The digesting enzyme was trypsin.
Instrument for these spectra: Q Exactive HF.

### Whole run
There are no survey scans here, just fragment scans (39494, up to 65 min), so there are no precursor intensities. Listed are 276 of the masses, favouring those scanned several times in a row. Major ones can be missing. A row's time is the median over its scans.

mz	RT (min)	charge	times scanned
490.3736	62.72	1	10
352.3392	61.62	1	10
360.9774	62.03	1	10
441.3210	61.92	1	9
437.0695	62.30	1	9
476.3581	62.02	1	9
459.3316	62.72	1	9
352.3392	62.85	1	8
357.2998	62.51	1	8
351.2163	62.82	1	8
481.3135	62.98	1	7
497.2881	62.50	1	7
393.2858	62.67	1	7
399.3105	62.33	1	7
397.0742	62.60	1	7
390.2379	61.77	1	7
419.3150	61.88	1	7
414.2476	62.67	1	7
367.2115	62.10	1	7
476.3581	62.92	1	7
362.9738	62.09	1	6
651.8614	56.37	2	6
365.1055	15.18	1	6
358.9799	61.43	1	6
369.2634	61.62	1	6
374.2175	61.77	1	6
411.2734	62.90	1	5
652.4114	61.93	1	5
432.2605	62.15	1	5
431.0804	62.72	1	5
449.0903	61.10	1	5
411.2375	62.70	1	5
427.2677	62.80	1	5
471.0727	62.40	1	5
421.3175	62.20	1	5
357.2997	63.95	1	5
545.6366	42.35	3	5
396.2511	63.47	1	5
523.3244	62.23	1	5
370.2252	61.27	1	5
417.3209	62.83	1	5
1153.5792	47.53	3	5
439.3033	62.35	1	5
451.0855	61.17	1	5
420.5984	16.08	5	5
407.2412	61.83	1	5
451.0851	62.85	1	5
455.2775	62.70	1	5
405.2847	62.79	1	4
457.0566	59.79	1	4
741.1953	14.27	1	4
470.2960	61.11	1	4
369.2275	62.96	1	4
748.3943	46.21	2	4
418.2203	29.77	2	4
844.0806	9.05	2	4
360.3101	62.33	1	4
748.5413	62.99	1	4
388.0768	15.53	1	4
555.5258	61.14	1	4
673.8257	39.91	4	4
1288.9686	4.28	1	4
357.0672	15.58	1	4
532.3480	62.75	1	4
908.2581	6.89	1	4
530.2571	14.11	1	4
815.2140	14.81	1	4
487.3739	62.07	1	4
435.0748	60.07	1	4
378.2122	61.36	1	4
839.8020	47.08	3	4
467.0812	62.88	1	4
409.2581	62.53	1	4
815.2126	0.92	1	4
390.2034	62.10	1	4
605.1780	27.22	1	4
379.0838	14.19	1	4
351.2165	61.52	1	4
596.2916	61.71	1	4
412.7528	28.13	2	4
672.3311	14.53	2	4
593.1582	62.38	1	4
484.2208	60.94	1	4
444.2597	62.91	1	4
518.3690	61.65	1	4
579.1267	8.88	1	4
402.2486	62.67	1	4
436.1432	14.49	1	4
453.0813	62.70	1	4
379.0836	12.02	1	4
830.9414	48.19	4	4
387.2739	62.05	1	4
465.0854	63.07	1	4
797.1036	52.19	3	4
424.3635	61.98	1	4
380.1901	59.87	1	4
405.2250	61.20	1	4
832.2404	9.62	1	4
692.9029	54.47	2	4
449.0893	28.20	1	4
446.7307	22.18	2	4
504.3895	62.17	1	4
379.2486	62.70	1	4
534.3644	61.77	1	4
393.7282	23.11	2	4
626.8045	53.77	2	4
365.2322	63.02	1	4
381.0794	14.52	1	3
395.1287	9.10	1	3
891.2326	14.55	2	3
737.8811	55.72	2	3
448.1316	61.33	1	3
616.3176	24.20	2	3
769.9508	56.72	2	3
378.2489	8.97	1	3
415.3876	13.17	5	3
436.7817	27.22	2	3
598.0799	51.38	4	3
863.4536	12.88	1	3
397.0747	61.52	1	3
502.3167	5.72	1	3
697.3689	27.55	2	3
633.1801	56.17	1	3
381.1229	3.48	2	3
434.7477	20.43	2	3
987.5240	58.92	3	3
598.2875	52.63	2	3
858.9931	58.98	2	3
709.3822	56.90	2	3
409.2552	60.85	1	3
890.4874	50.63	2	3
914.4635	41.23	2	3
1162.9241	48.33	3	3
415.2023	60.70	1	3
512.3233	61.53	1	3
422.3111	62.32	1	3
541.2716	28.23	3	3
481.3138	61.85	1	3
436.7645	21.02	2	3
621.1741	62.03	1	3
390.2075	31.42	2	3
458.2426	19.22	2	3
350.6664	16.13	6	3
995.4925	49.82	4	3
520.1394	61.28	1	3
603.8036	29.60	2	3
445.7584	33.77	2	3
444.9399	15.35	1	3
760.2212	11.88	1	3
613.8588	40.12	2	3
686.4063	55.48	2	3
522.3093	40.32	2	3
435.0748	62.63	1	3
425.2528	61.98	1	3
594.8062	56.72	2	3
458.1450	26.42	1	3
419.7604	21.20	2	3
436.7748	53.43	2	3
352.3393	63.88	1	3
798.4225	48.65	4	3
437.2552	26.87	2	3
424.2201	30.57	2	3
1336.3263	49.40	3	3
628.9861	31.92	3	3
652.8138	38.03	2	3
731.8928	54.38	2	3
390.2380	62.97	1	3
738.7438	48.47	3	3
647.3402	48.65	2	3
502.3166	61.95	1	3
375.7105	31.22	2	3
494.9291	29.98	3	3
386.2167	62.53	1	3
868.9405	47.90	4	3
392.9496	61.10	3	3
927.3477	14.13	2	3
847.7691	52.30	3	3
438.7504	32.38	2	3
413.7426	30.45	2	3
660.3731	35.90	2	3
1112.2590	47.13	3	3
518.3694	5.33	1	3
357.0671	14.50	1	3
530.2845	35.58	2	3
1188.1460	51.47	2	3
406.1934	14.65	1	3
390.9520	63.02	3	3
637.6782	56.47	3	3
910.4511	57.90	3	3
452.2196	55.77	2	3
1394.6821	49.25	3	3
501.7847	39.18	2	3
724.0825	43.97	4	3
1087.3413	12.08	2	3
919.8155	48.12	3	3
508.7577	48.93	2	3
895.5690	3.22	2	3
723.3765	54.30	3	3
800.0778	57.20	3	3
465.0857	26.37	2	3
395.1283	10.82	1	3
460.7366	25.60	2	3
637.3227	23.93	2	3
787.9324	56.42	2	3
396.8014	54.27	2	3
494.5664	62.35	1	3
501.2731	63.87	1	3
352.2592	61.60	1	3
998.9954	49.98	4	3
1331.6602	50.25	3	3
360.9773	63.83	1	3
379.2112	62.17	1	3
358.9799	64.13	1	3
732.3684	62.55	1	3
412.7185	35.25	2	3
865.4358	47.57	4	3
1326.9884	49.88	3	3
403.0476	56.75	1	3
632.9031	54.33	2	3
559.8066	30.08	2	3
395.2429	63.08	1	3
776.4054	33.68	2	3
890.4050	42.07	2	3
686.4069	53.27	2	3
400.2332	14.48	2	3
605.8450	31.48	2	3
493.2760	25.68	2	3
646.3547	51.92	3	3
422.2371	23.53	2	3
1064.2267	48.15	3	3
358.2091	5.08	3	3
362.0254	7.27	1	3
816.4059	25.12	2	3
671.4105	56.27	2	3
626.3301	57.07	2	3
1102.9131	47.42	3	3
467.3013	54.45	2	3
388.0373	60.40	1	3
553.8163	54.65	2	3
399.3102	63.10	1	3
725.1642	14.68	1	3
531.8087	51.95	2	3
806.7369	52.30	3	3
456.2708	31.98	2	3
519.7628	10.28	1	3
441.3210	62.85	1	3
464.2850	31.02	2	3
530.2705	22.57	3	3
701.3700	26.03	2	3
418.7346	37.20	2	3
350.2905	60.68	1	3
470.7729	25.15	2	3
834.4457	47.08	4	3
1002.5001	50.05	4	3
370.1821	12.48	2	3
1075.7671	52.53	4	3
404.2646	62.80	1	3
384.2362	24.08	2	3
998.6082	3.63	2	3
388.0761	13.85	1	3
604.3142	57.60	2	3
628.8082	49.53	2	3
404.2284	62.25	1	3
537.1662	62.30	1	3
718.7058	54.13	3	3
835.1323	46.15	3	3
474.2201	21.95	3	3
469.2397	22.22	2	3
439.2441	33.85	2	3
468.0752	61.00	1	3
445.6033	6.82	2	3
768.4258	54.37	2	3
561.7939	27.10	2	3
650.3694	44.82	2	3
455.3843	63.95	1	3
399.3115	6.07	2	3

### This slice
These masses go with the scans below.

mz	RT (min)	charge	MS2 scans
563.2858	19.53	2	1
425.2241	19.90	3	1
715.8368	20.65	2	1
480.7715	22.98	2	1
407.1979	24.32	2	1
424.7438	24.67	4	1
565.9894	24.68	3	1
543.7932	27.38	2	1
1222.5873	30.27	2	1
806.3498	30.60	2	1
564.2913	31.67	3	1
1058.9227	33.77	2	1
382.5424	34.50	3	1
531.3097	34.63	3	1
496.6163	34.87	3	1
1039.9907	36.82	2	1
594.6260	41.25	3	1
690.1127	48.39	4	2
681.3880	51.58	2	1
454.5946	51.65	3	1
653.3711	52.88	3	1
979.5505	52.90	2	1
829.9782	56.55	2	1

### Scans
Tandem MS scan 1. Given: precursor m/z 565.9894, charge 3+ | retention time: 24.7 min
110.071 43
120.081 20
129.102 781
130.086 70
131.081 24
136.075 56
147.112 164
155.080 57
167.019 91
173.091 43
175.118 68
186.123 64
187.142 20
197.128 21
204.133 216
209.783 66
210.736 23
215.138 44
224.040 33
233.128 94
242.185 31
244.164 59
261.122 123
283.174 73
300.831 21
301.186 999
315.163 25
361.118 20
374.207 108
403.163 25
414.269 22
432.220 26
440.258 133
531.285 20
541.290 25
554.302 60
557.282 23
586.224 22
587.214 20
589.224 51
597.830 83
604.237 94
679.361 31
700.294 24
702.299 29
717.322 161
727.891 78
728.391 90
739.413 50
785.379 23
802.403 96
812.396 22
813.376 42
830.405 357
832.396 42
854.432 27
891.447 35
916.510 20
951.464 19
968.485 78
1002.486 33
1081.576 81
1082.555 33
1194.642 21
Labelled peaks: y_4 = 440.258; y_13²⁺ 13C = 728.391; y_11²⁺ = 597.830; y_10 = 1081.576; y_13²⁺ = 727.891; y_9 = 968.485; y_1 = 175.118; y_5 = 554.302; immonium Y = 136.075; y_7 = 739.413; b_2 = 242.185; y_12²⁺ = 679.361; y_8 = 854.432; y_10²⁺ = 541.290; y_11 = 1194.642; y_9-NH3 = 951.464
Best candidate: IKPYLLNDGKNPPAR 0.99

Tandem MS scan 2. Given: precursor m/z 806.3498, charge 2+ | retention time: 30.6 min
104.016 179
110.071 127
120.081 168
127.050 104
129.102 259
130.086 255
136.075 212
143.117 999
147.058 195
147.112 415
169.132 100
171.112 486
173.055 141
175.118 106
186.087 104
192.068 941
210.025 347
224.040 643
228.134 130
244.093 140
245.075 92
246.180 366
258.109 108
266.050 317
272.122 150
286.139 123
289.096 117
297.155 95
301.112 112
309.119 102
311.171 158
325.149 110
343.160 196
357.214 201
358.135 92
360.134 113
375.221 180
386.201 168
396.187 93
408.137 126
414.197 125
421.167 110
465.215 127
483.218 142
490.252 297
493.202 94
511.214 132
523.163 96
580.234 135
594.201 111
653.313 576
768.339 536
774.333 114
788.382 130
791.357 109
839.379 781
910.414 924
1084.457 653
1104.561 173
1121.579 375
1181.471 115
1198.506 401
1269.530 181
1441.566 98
Labelled peaks: a_2 = 143.117; y_8 = 910.414; y_7 = 839.379; y_9 = 1084.457; y_5 = 653.313; y_6 = 768.339; b_2 = 171.112; y_1 = 147.112; y_10 = 1198.506; y_2 = 246.180; y_4 = 490.252; y_1-H2O = 129.102; y_1-NH3 = 130.086; immonium Y = 136.075; y_3-H2O = 357.214; b_4 = 343.160; y_11 = 1269.530; y_3 = 375.221; a_5 = 386.201; int(GD) = 173.055; int(GDA) = 244.093; b_6-NH3 = 511.214; b_3 = 228.134; int(YDE) = 408.137; b_5 = 414.197; int(LGD) = 286.139; int(NC[+71.0371]) = 289.096; y_10-NH3 = 1181.471; int(ANC[+71.0371]) = 360.134; int(DAN) = 301.112; b_4-H2O = 325.149; int(AADY) = 421.167; int(AAD) = 258.109; int(AN) = 186.087; int(DYDE) = 523.163; b_5-H2O = 396.187; int(DE) = 245.075; int(GDAN) = 358.135
Best candidate: GLGDANC[+71.0371]AADYDEVK 0.90

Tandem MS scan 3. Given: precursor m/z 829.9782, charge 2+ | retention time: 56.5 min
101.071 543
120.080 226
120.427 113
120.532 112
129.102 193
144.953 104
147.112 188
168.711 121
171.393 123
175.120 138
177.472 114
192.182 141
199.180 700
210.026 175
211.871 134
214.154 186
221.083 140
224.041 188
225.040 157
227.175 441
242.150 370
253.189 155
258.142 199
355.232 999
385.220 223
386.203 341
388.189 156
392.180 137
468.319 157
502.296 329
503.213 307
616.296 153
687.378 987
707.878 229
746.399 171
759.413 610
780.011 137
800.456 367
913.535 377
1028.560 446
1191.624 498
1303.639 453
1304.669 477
Labelled peaks: b_3 = 355.232; y_6 = 687.378; a_2 = 199.180; immonium Q = 101.071; y_10 = 1191.624; y_9 = 1028.560; b_2 = 227.175; y_8 = 913.535; int(IQ) = 242.150; y_7 = 800.456; y_3-NH3 = 386.203; y_4 = 502.296; y_12-H2O²⁺ = 707.878; y_3-H2O = 385.220; y_2-NH3 = 258.142; y_1-H2O = 129.102; y_1 = 147.112; int(IQ-CO) = 214.154; b_6 = 746.399; b_4 = 468.319; int(LYD) = 392.180
Best candidate: LIQLYDLLGQVQQK 0.99

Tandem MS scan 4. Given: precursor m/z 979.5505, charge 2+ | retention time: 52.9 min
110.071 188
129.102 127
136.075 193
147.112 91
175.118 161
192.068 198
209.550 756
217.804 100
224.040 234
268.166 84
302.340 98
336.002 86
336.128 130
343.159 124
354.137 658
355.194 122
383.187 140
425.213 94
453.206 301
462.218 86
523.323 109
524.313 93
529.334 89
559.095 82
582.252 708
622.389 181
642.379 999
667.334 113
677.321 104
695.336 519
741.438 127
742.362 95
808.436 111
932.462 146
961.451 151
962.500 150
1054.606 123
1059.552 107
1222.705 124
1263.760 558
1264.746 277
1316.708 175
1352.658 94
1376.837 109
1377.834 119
Labelled peaks: y_6 = 642.379; b_5 = 582.252; b_3 = 354.137; y_12 = 1263.760; b_6 = 695.336; b_4 = 453.206; immonium H = 110.071; int(PIAQLV) = 622.389; b_12 = 1316.708; int(PGDI) = 383.187; b_3-H2O = 336.128; y_1-H2O = 129.102; y_7 = 741.438; y_13 13C = 1377.834; a_6 = 667.334; y_13 = 1376.837; int(PIAQL) = 523.323; b_6-H2O = 677.321; a_4 = 425.213; y_1 = 147.112
Best candidate: SEHVELPIAQLVPGDIIK 0.90

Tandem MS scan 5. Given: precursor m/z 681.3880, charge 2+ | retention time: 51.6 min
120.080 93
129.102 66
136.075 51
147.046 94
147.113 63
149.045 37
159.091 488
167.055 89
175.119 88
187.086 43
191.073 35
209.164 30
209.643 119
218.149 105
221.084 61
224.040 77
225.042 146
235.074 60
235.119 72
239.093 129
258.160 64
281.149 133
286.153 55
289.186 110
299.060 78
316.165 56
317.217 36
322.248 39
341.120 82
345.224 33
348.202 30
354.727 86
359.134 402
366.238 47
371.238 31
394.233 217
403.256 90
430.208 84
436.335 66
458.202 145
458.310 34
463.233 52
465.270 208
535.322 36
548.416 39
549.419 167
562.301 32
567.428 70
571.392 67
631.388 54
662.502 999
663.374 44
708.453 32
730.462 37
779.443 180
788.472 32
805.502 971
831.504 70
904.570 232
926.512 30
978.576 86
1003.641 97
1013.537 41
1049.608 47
Labelled peaks: y_7 = 805.502; immonium W = 159.091; b_3 = 359.134; y_8 = 904.570; b_4 = 458.202; y_9 = 1003.641; y_7²⁺ = 403.256; y_1 = 175.119; y_6²⁺ = 354.727; a_4 = 430.208; b_3-H2O = 341.120; y_5 = 571.392; int(PHLLGL) = 631.388; y_4 = 458.310; y_3 = 345.224; y_6 = 708.453; y_7-NH3 = 788.472; int(PHL) = 348.202
Best candidate: GDWVVPHLLGLR 0.85; or GDWVVPHLLGIR 0.15
I/L variants: identical fragment masses.
Probably mixed in: ISM[Oxidation]SFPFAFVAK, 2+, precursor 680.85. Ions: y_1 = 147.113; y_2 = 218.149; y_3 = 317.217; y_5 = 535.322; y_7 = 779.443; y_8 = 926.512; y_9 = 1013.537

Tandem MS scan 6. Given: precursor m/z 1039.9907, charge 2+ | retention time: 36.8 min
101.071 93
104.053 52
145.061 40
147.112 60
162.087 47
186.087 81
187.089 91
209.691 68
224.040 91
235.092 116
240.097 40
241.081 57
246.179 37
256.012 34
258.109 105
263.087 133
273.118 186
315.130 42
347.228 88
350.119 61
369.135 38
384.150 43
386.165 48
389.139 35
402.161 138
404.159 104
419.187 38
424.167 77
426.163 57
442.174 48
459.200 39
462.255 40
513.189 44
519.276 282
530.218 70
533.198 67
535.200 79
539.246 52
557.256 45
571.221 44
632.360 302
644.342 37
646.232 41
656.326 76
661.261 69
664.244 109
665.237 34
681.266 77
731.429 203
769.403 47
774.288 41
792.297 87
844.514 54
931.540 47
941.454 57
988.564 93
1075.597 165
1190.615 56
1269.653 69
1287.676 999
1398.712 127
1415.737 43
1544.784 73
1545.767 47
Labelled peaks: y_13 = 1287.676; y_6 = 632.360; y_5 = 519.276; y_7 = 731.429; int(SGQ) = 273.118; y_11 = 1075.597; int(SGQE) = 402.161; b_2 = 263.087; y_14-NH3 = 1398.712; a_2 = 235.092; b_6 = 664.244; int(QE) = 258.109; int(MSGQ) = 404.159; immonium Q = 101.071; y_10 = 988.564; y_3 = 347.228; b_7 = 792.297; int(GQ) = 186.087; b_5 = 535.200; y_15 = 1544.784; y_13-H2O = 1269.653; b_3 = 350.119; y_1 = 147.112; y_12 = 1190.615; y_8 = 844.514; immonium M = 104.053; int(QEQ) = 386.165; y_9 = 931.540; int(PDSGSI) = 557.256; y_14 = 1415.737; int(GQE) = 315.130; b_6-H2O = 646.232; b_7-H2O = 774.288; int(SG) = 145.061; y_4 = 462.255; int(QE-H2O) = 240.097; y_13²⁺ = 644.342; y_2 = 246.179
Best candidate: MMSGQEQPDSGSIVLGDTVK 0.99

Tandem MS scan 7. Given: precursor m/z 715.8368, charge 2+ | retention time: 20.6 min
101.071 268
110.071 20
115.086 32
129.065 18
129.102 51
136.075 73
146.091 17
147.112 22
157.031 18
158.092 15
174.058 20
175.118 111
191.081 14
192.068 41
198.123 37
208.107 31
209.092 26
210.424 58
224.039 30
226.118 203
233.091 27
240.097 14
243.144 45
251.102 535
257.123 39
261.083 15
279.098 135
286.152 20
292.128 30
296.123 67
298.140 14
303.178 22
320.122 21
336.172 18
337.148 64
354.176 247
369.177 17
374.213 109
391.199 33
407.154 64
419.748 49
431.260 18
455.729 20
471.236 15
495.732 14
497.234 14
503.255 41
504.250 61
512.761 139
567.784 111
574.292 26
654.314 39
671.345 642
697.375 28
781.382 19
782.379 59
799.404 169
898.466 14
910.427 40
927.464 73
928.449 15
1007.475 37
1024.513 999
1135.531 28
Labelled peaks: y_9 = 1024.513; y_6 = 671.345; a_2 = 251.102; immonium Q = 101.071; int(QPQ) = 354.176; int(QP) = 226.118; y_7 = 799.404; y_9²⁺ = 512.761; b_2 = 279.098; y_10-H2O²⁺ = 567.784; y_1 = 175.118; y_3 = 374.213; immonium Y = 136.075; y_8 = 927.464; b_3 = 407.154; y_9-NH3²⁺ = 504.250; y_7-NH3 = 782.379; y_4 = 503.255; y_8-NH3 = 910.427; int(QQ) = 257.123; y_6-NH3 = 654.314; int(QP-CO) = 198.123; y_7-H2O²⁺ = 391.199; int(YQ) = 292.128; y_5 = 574.292; y_2 = 303.178; y_2-NH3 = 286.152; int(PAEA) = 369.177; y_1-NH3 = 158.092; b_2-H2O = 261.083; int(PAEAQ) = 497.234; int(PAE) = 298.140
Best candidate: DYQPQQPAEAQR 0.99

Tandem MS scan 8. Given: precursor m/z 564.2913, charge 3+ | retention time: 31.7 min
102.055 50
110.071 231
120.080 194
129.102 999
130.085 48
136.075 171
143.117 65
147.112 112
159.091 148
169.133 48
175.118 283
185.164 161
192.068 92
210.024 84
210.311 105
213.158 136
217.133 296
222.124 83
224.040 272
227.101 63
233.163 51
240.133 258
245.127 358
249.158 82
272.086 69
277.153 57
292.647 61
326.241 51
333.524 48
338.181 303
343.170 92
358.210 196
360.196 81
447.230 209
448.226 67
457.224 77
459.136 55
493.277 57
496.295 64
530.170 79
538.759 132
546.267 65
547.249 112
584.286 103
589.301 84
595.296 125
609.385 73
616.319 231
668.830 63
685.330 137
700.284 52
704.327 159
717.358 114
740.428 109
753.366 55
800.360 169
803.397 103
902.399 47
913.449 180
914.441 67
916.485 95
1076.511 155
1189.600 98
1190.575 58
Labelled peaks: y_1 = 175.118; b_2-H2O = 240.133; immonium H = 110.071; y_5 = 447.230; int(PFL) = 358.210; immonium F = 120.080; y_9 = 913.449; immonium Y = 136.075; y_8 = 800.360; y_10 = 1076.511; y_7 = 685.330; y_10²⁺ = 538.759; y_11²⁺ = 595.296; y_13²⁺ = 717.358; y_6 = 584.286; y_11 = 1189.600; y_7²⁺ = 343.170; y_4 = 360.196; y_9²⁺ = 457.224; y_9-H2O²⁺ = 448.226; y_12²⁺ = 668.830; y_6²⁺ = 292.647; a_1 = 102.055
Best candidate: EKPFLYLDTHSGAGR 0.99

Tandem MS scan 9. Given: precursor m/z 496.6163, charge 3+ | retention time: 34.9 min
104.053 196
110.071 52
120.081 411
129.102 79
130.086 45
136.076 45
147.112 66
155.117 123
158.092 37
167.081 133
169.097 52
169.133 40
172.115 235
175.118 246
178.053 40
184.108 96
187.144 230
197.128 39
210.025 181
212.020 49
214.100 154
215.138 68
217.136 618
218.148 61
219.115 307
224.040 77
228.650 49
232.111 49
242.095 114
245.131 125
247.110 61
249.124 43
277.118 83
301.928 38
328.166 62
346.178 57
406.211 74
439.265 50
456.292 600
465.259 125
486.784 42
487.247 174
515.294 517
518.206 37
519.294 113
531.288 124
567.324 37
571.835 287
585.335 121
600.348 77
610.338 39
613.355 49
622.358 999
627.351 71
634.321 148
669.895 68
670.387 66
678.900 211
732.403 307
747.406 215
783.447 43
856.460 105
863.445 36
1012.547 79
Labelled peaks: y_12²⁺ = 622.358; a_2 = 217.136; y_10²⁺ = 515.294; y_11²⁺ = 571.835; y_1 = 175.118; int(LT-CO) = 187.144; y_13²⁺ = 678.900; immonium M = 104.053; b_2 = 245.131; y_5 = 531.288; b_10-NH3²⁺ = 519.294; y_10-NH3 = 1012.547; int(LT) = 215.138; y_13-H2O²⁺ = 669.895; y_13-NH3²⁺ = 670.387; b_3-H2O = 328.166; b_3 = 346.178; y_12-H2O²⁺ = 613.355; b_8-H2O = 783.447; y_9²⁺ = 486.784; int(LT-H2O) = 197.128; y_1-NH3 = 158.092
Best candidate: MLTIGTALRPSATR 0.99
Probably mixed in: QMFEPALR, 2+, precursor 496.26. Ions: y_4 = 456.292; y_5 = 585.335; y_6 = 732.403; y_7 = 863.445

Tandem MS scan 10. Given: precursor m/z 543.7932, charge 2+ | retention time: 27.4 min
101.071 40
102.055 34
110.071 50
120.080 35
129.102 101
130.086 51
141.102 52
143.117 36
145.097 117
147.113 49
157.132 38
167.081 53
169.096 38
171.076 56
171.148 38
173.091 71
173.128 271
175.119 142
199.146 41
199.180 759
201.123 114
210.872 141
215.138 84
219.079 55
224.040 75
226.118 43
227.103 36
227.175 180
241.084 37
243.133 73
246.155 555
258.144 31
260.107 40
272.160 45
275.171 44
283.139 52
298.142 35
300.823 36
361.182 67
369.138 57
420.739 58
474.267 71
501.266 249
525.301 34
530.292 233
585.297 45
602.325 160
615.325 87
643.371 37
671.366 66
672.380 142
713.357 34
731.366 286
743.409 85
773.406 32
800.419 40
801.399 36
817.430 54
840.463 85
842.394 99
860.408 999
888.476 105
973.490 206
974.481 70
Labelled peaks: y_7 = 860.408; a_2 = 199.180; y_2 = 246.155; y_6 = 731.366; y_8 = 973.490; b_2 = 227.175; y_5 = 602.325; y_1 = 175.119; y_7-H2O = 842.394; int(IE-CO) = 215.138; int(IE) = 243.133; y_4 = 474.267; y_3 = 361.182; y_5-NH3 = 585.297; immonium Q = 101.071; y_6-H2O = 713.357; immonium E = 102.055
Best candidate: IIEEQLDAR 0.99

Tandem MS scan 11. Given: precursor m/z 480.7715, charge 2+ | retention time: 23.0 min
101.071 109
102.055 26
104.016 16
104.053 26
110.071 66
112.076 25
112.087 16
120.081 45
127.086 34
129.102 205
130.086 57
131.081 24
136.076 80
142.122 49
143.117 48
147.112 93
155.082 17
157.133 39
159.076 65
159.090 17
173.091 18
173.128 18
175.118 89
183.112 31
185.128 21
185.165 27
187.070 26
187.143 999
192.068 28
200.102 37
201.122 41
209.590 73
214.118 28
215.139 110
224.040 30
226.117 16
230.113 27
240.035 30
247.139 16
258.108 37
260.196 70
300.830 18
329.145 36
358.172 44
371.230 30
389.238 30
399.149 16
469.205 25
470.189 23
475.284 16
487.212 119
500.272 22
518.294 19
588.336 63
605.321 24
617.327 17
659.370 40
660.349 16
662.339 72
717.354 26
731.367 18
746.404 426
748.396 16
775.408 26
Labelled peaks: a_2 = 187.143; y_7 = 746.404; y_1-H2O = 129.102; b_2 = 215.139; immonium Q = 101.071; y_1 = 147.112; y_2 = 260.196; int(SA) = 159.076; y_5 = 588.336; y_1-NH3 = 130.086; int(SAAQ) = 358.172; int(IS) = 201.122; y_6 = 659.370; int(AQ) = 200.102; int(QE) = 258.108; int(AQE) = 329.145; int(IS-H2O) = 183.112; y_3 = 389.238; y_3-H2O = 371.230; int(SAA) = 230.113; immonium E = 102.055; int(SA-CO) = 131.081; y_4-NH3 = 500.272; int(IS-CO) = 173.128
Best candidate: TISAAQEIK 0.99

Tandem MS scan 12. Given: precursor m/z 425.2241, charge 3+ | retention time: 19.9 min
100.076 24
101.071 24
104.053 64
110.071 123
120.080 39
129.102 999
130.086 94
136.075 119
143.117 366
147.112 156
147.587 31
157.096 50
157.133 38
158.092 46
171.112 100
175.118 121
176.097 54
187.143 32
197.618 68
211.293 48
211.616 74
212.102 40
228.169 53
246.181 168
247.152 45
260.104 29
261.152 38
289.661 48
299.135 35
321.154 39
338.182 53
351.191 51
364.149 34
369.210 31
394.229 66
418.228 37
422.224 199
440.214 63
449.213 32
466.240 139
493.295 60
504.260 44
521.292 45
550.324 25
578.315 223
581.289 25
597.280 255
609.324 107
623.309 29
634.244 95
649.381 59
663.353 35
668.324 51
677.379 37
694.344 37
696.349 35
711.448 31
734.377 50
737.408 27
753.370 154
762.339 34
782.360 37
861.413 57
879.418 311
Labelled peaks: y_4 = 597.280; b_6 = 578.315; b_4 = 422.224; y_6 = 753.370; y_3 = 466.240; immonium H = 110.071; y_1 = 175.118; immonium Y = 136.075; b_4²⁺ = 211.616; a_4 = 394.229; immonium M = 104.053; a_5 = 493.295; b_3²⁺ = 176.097; y_2 = 338.182; b_3 = 351.191; b_6²⁺ = 289.661; y_1-NH3 = 158.092; b_5 = 521.292; y_2-NH3 = 321.154; b_5²⁺ = 261.152; b_7 = 677.379; y_5 = 696.349; y_3-NH3 = 449.213; b_2²⁺ = 147.587; a_6 = 550.324; immonium Q = 101.071
Best candidate: RHGAVGVMQYR 0.99

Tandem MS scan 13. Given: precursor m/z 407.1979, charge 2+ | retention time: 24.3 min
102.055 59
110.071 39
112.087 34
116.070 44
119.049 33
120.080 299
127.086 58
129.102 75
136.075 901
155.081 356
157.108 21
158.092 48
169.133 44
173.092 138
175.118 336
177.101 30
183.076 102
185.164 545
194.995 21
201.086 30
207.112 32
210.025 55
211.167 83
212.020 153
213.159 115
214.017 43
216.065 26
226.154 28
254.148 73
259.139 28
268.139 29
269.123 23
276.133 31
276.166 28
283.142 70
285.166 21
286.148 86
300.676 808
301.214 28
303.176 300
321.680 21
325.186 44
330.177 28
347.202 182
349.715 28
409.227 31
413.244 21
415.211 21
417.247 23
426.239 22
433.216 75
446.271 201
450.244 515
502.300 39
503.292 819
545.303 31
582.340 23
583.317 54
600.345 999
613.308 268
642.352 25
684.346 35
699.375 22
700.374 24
Labelled peaks: immonium Y = 136.075; y_4 = 450.244; y_1 = 175.118; y_3 = 303.176; immonium F = 120.080; y_5 = 613.308; a_2 = 173.092; b_2-H2O = 183.076; y_3-NH3 = 286.148; y_4-NH3 = 433.216; immonium E = 102.055; y_1-NH3 = 158.092; immonium R-NH3 = 112.087; int(FAG) = 276.133; b_2 = 201.086; y_1-H2O = 157.108; y_3-H2O = 285.166
Best candidate: AEYFAGR 0.55

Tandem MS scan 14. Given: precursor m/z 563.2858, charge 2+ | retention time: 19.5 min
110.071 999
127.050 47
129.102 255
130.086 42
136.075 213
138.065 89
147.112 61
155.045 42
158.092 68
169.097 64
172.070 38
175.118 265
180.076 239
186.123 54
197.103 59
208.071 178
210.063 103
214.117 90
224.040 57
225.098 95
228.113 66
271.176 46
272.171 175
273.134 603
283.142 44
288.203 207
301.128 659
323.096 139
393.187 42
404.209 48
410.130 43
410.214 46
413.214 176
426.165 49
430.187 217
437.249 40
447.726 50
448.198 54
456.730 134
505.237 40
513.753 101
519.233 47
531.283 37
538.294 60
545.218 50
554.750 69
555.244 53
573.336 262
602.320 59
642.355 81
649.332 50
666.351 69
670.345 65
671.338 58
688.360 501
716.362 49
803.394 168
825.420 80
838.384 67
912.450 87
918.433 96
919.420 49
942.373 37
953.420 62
Labelled peaks: immonium H = 110.071; y_6 = 688.360; y_1 = 175.118; y_5 = 573.336; y_2 = 288.203; y_7²⁺ = 413.214; y_8²⁺ = 456.730; y_9²⁺ = 513.753; int(SH) = 225.098; b_2 = 214.117; y_8 = 912.450; y_7 = 825.420; y_1-NH3 = 158.092; y_6-H2O = 670.345; int(SH-CO) = 197.103; y_6-NH3 = 671.338; a_2 = 186.123; y_8-H2O²⁺ = 447.726; y_7-H2O²⁺ = 404.209; y_2-NH3 = 271.176; b_3-H2O = 283.142; y_9-NH3²⁺ = 505.237
Best candidate: VNSHN[Deamidated]GVELR 0.99

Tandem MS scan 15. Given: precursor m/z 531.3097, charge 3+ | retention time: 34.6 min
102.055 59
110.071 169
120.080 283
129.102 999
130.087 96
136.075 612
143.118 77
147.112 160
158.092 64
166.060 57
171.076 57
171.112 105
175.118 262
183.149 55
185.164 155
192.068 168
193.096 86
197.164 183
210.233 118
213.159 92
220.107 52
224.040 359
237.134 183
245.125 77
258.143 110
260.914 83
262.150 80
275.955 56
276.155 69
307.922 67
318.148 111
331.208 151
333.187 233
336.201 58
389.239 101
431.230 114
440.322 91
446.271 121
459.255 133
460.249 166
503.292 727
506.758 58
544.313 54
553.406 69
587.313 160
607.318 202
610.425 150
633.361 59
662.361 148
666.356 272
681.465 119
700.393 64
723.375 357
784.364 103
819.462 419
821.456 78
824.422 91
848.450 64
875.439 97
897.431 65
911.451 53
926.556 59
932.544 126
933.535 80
Labelled peaks: y_5 = 503.292; immonium Y = 136.075; y_7 = 723.375; y_6 = 666.356; y_1 = 175.118; y_3 = 333.187; b_6 = 610.425; y_4 = 446.271; b_7 = 681.465; b_4 = 440.322; y_8 = 824.422; y_2 = 262.150; y_2-NH3 = 245.125; b_5 = 553.406; y_1-NH3 = 158.092; b_15-H2O²⁺ = 700.393; b_10 = 926.556; y_9 = 911.451
Best candidate: KVLVIGASTGYGLASR 0.99
Probably mixed in: KISVMLLEK, 2+, precursor 530.83. Ions: y_1 = 147.112; y_2 = 276.155; y_3 = 389.239; y_5 = 633.361; y_7 = 819.462; y_8 = 932.544

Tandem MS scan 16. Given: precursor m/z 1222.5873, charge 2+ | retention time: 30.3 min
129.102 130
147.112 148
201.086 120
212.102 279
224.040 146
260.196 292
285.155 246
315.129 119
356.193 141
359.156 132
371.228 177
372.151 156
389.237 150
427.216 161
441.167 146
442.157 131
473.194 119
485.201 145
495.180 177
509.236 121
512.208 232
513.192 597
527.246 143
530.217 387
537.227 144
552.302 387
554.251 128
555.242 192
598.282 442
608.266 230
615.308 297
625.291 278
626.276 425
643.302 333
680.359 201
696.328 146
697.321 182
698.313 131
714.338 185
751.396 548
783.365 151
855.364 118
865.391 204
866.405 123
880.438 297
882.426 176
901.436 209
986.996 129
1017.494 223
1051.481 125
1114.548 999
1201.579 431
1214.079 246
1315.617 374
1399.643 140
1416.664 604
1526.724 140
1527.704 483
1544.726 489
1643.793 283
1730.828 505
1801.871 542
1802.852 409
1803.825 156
Labelled peaks: y_9 = 1114.548; y_12 = 1416.664; b_6-NH3 = 513.192; y_6 = 751.396; y_16 = 1801.871; y_15 = 1730.828; y_13 = 1544.726; y_13-NH3 = 1527.704; y_10 = 1201.579; b_7-NH3 = 626.276; y_4 = 552.302; b_6 = 530.217; y_11 = 1315.617; b_7 = 643.302; a_7 = 615.308; y_7 = 880.438; y_2 = 260.196; y_14 = 1643.793; b_3-H2O = 212.102; b_7-H2O = 625.291; int(NGI) = 285.155; precursor-NH3²⁺ = 1214.079; b_6-H2O = 512.208; y_8 = 1017.494; y_16²⁺ = 901.436; y_5 = 680.359; b_8 = 714.338; y_3-H2O = 371.228; b_10-H2O = 882.426; int(AENG) = 372.151; b_9-H2O = 783.365; y_3 = 389.237; y_1 = 147.112; b_8-H2O = 696.328; int(NGIA) = 356.193; y_13-H2O = 1526.724; y_12-NH3 = 1399.643; b_4 = 359.156; y_1-H2O = 129.102; int(AE) = 201.086; int(AEN) = 315.129; b_5 = 473.194
Best candidate: ASAENGIASVQTNSPHEAQYELK 0.65; or ASAENGIASVQTNSPHEAQYEIK 0.35
I/L variants: identical fragment masses.

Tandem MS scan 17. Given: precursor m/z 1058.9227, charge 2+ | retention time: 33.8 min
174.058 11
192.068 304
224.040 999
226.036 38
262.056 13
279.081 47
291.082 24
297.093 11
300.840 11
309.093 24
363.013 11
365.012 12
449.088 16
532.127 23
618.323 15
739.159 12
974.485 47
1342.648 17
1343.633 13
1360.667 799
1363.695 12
Labelled peaks: no assignments
Best candidate: no reliable match

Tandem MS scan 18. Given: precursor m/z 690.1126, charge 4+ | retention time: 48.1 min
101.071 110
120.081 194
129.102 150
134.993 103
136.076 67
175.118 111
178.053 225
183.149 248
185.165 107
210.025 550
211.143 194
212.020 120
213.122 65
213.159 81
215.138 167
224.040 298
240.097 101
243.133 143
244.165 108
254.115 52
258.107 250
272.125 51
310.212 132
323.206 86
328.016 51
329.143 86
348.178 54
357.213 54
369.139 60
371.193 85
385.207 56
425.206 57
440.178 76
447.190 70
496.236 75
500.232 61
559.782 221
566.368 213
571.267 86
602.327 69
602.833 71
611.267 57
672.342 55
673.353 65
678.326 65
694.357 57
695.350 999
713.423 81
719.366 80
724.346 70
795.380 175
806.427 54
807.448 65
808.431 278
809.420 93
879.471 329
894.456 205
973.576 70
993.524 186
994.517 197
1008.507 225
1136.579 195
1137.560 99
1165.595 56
Labelled peaks: no assignments
Best candidate: none found
Some peaks fit a peptide that may have been co-isolated: IEQEALPFFER, 2+, precursor 689.85. Ions: y_1 = 175.118; b_2 = 243.133; b_3 = 371.193; b_4 = 500.232; y_5 = 695.350; y_6 = 808.431; y_7 = 879.471; y_9 = 1136.579

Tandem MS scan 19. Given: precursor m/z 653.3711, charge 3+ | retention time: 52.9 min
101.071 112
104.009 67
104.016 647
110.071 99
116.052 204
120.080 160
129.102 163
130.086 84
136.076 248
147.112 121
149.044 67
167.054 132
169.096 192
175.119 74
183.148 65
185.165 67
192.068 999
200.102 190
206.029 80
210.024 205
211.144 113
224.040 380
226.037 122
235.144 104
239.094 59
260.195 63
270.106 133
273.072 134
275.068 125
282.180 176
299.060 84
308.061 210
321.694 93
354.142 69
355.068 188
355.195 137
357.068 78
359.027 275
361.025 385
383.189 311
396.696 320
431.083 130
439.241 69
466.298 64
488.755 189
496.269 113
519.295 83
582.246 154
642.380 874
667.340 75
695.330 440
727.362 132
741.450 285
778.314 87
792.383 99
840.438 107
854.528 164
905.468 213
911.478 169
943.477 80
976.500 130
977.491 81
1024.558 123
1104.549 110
Same neutral mass as scan 4, in a different charge state and at about the same time. Shared peaks include that scan's b_3, b_5, b_6, y_1, y_6 and y_7.
Labelled peaks: y_6 = 642.380; b_6 = 695.330; b_7²⁺ = 396.696; int(PGDI) = 383.189; y_7 = 741.450; b_8 = 905.468; b_9²⁺ = 488.755; int(PIA) = 282.180; y_8 = 854.528; y_1-H2O = 129.102; b_5 = 582.246; int(PGD) = 270.106; b_9 = 976.500; y_1 = 147.112; int(PGDII) = 496.269; immonium Q = 101.071; b_10 = 1104.549; b_7 = 792.383; immonium H = 110.071; y_6²⁺ = 321.694; y_1-NH3 = 130.086; a_6 = 667.340; b_3 = 354.142; y_2 = 260.195
Best candidate: SEHVELPIAQLVPGDIIK 0.99

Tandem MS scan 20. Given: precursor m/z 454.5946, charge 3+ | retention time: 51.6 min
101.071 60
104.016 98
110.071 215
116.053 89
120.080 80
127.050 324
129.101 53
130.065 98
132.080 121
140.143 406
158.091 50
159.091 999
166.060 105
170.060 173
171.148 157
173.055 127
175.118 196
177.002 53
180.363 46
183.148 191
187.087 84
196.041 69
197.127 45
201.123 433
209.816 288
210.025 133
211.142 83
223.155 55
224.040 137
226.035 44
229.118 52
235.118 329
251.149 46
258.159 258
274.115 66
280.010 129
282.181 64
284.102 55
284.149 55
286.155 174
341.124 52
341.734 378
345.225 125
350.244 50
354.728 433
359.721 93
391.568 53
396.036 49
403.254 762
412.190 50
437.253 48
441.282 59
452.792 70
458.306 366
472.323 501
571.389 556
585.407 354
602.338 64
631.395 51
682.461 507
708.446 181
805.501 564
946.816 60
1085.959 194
The same neutral mass as scan 5, at another charge and at about the same time. Shared peaks include scan 5's y_1, y_3, y_4, y_5, y_6, y_6²⁺, y_7 and y_7²⁺.
Labelled peaks: immonium W = 159.091; y_7²⁺ = 403.254; y_7 = 805.501; y_5 = 571.389; y_6²⁺ = 354.728; y_4 = 458.306; int(PH) = 235.118; int(WV-CO) = 258.159; immonium H = 110.071; y_1 = 175.118; y_6 = 708.446; int(WV) = 286.155; b_2 = 173.055; y_3 = 345.225; y_8²⁺ = 452.792; y_4-NH3 = 441.282; int(HL-CO) = 223.155; b_3-H2O = 341.124; y_1-NH3 = 158.091; int(HL) = 251.149; int(VP) = 197.127
Best candidate: GDWVVPHLLGLR 0.85; or GDWVVPHLLGIR 0.15
I/L variants: identical fragment masses.

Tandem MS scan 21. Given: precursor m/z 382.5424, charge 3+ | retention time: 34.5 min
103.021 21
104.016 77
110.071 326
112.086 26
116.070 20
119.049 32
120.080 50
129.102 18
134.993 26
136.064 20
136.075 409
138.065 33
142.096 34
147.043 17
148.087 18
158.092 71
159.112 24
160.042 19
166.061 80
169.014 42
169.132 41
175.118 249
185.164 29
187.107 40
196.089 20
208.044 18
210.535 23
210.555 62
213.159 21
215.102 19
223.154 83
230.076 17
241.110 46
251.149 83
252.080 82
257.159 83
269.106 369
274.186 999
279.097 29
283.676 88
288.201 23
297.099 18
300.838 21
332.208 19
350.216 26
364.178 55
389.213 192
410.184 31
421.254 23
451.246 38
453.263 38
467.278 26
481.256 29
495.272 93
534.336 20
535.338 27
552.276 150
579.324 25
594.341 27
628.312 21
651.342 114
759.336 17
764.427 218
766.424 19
Labelled peaks: y_2 = 274.186; immonium Y = 136.075; int(MH) = 269.106; immonium H = 110.071; y_1 = 175.118; y_6 = 764.427; y_3 = 389.213; y_4 = 552.276; y_5 = 651.342; b_4 = 495.272; int(HL) = 251.149; y_2-NH3 = 257.159; int(HL-CO) = 223.154; y_1-NH3 = 158.092; b_3-H2O = 364.178; int(MH-CO) = 241.110; int(DV-CO) = 187.107; y_7²⁺ = 451.246; int(YD) = 279.097; int(LV-CO) = 185.164; int(MHLV) = 481.256; b_5 = 594.341; int(HLV) = 350.216; a_4 = 467.278; immonium R-NH3 = 112.086; int(LV) = 213.159; int(DV) = 215.102
Best candidate: LMHLVYDVR 0.99

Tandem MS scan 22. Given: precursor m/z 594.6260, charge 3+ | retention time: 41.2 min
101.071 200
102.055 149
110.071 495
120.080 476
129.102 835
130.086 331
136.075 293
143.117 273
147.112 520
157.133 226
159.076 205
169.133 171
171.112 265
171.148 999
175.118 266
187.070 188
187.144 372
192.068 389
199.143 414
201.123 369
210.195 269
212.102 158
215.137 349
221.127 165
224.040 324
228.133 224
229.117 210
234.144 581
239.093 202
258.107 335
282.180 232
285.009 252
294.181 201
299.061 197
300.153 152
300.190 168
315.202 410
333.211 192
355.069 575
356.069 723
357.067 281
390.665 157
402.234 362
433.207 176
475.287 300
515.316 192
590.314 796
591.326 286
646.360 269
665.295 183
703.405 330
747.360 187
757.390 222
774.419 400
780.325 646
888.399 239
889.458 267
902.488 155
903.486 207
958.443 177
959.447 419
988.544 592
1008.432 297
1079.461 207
Labelled peaks: y_1-H2O = 129.102; y_6 = 590.314; b_8 = 780.325; y_2 = 234.144; y_1 = 147.112; immonium H = 110.071; y_3-H2O = 315.202; int(DAA) = 258.107; y_1-NH3 = 130.086; y_7 = 703.405; y_5 = 475.287; b_10 = 1008.432; y_9 = 889.458; b_11 = 1079.461; b_5-H2O²⁺ = 239.093; a_2 = 101.071; y_3 = 333.211; b_7 = 665.295; b_8²⁺ = 390.665; int(IDA) = 300.153
Best candidate: AGDNHGLDIDALDAAVSK 0.99

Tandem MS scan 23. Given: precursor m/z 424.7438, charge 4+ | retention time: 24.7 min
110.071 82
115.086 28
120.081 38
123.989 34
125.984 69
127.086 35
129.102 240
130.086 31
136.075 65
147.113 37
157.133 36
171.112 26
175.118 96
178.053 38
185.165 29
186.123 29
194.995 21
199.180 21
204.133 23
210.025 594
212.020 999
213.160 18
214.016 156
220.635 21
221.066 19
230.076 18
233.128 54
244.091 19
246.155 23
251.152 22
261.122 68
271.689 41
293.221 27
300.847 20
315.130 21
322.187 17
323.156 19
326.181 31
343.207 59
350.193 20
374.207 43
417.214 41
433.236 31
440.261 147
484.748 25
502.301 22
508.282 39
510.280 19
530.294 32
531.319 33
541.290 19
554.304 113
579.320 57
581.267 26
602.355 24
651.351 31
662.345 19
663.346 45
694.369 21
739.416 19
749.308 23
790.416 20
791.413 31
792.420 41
Same neutral mass as scan 1, at another charge and at about the same time. Recurring here: scan 1's y_1, y_4, y_5, y_7 and y_10²⁺.
Labelled peaks: y_4 = 440.261; y_5 = 554.304; y_1 = 175.118; immonium Y = 136.075; y_3 = 343.207; y_3-NH3 = 326.181; y_9²⁺ = 484.748; y_2 = 246.155; b_4 = 502.301; y_4²⁺ = 220.635; y_7 = 739.416; y_10²⁺ = 541.290
Best candidate: IKPYLLNDGKNPPAR 0.99

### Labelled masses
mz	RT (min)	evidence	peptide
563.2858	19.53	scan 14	VNSHN[Deamidated]GVELR
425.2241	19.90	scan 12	RHGAVGVMQYR
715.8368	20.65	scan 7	DYQPQQPAEAQR
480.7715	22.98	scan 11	TISAAQEIK
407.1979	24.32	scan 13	AEYFAGR (uncertain)
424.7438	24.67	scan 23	IKPYLLNDGKNPPAR
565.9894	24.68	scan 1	IKPYLLNDGKNPPAR
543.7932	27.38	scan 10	IIEEQLDAR
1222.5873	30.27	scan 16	ASAENGIASVQTNSPHEAQYELK (I or L uncertain)
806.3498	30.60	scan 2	GLGDANC[+71.0371]AADYDEVK
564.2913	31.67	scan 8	EKPFLYLDTHSGAGR
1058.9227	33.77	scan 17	unknown
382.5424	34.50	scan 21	LMHLVYDVR
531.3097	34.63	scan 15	KVLVIGASTGYGLASR
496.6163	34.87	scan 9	MLTIGTALRPSATR
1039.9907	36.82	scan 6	MMSGQEQPDSGSIVLGDTVK
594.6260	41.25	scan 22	AGDNHGLDIDALDAAVSK
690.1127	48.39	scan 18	unknown
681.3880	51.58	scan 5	GDWVVPHLLGLR
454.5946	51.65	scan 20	GDWVVPHLLGLR
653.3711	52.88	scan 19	SEHVELPIAQLVPGDIIK
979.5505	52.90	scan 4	SEHVELPIAQLVPGDIIK
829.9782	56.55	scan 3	LIQLYDLLGQVQQK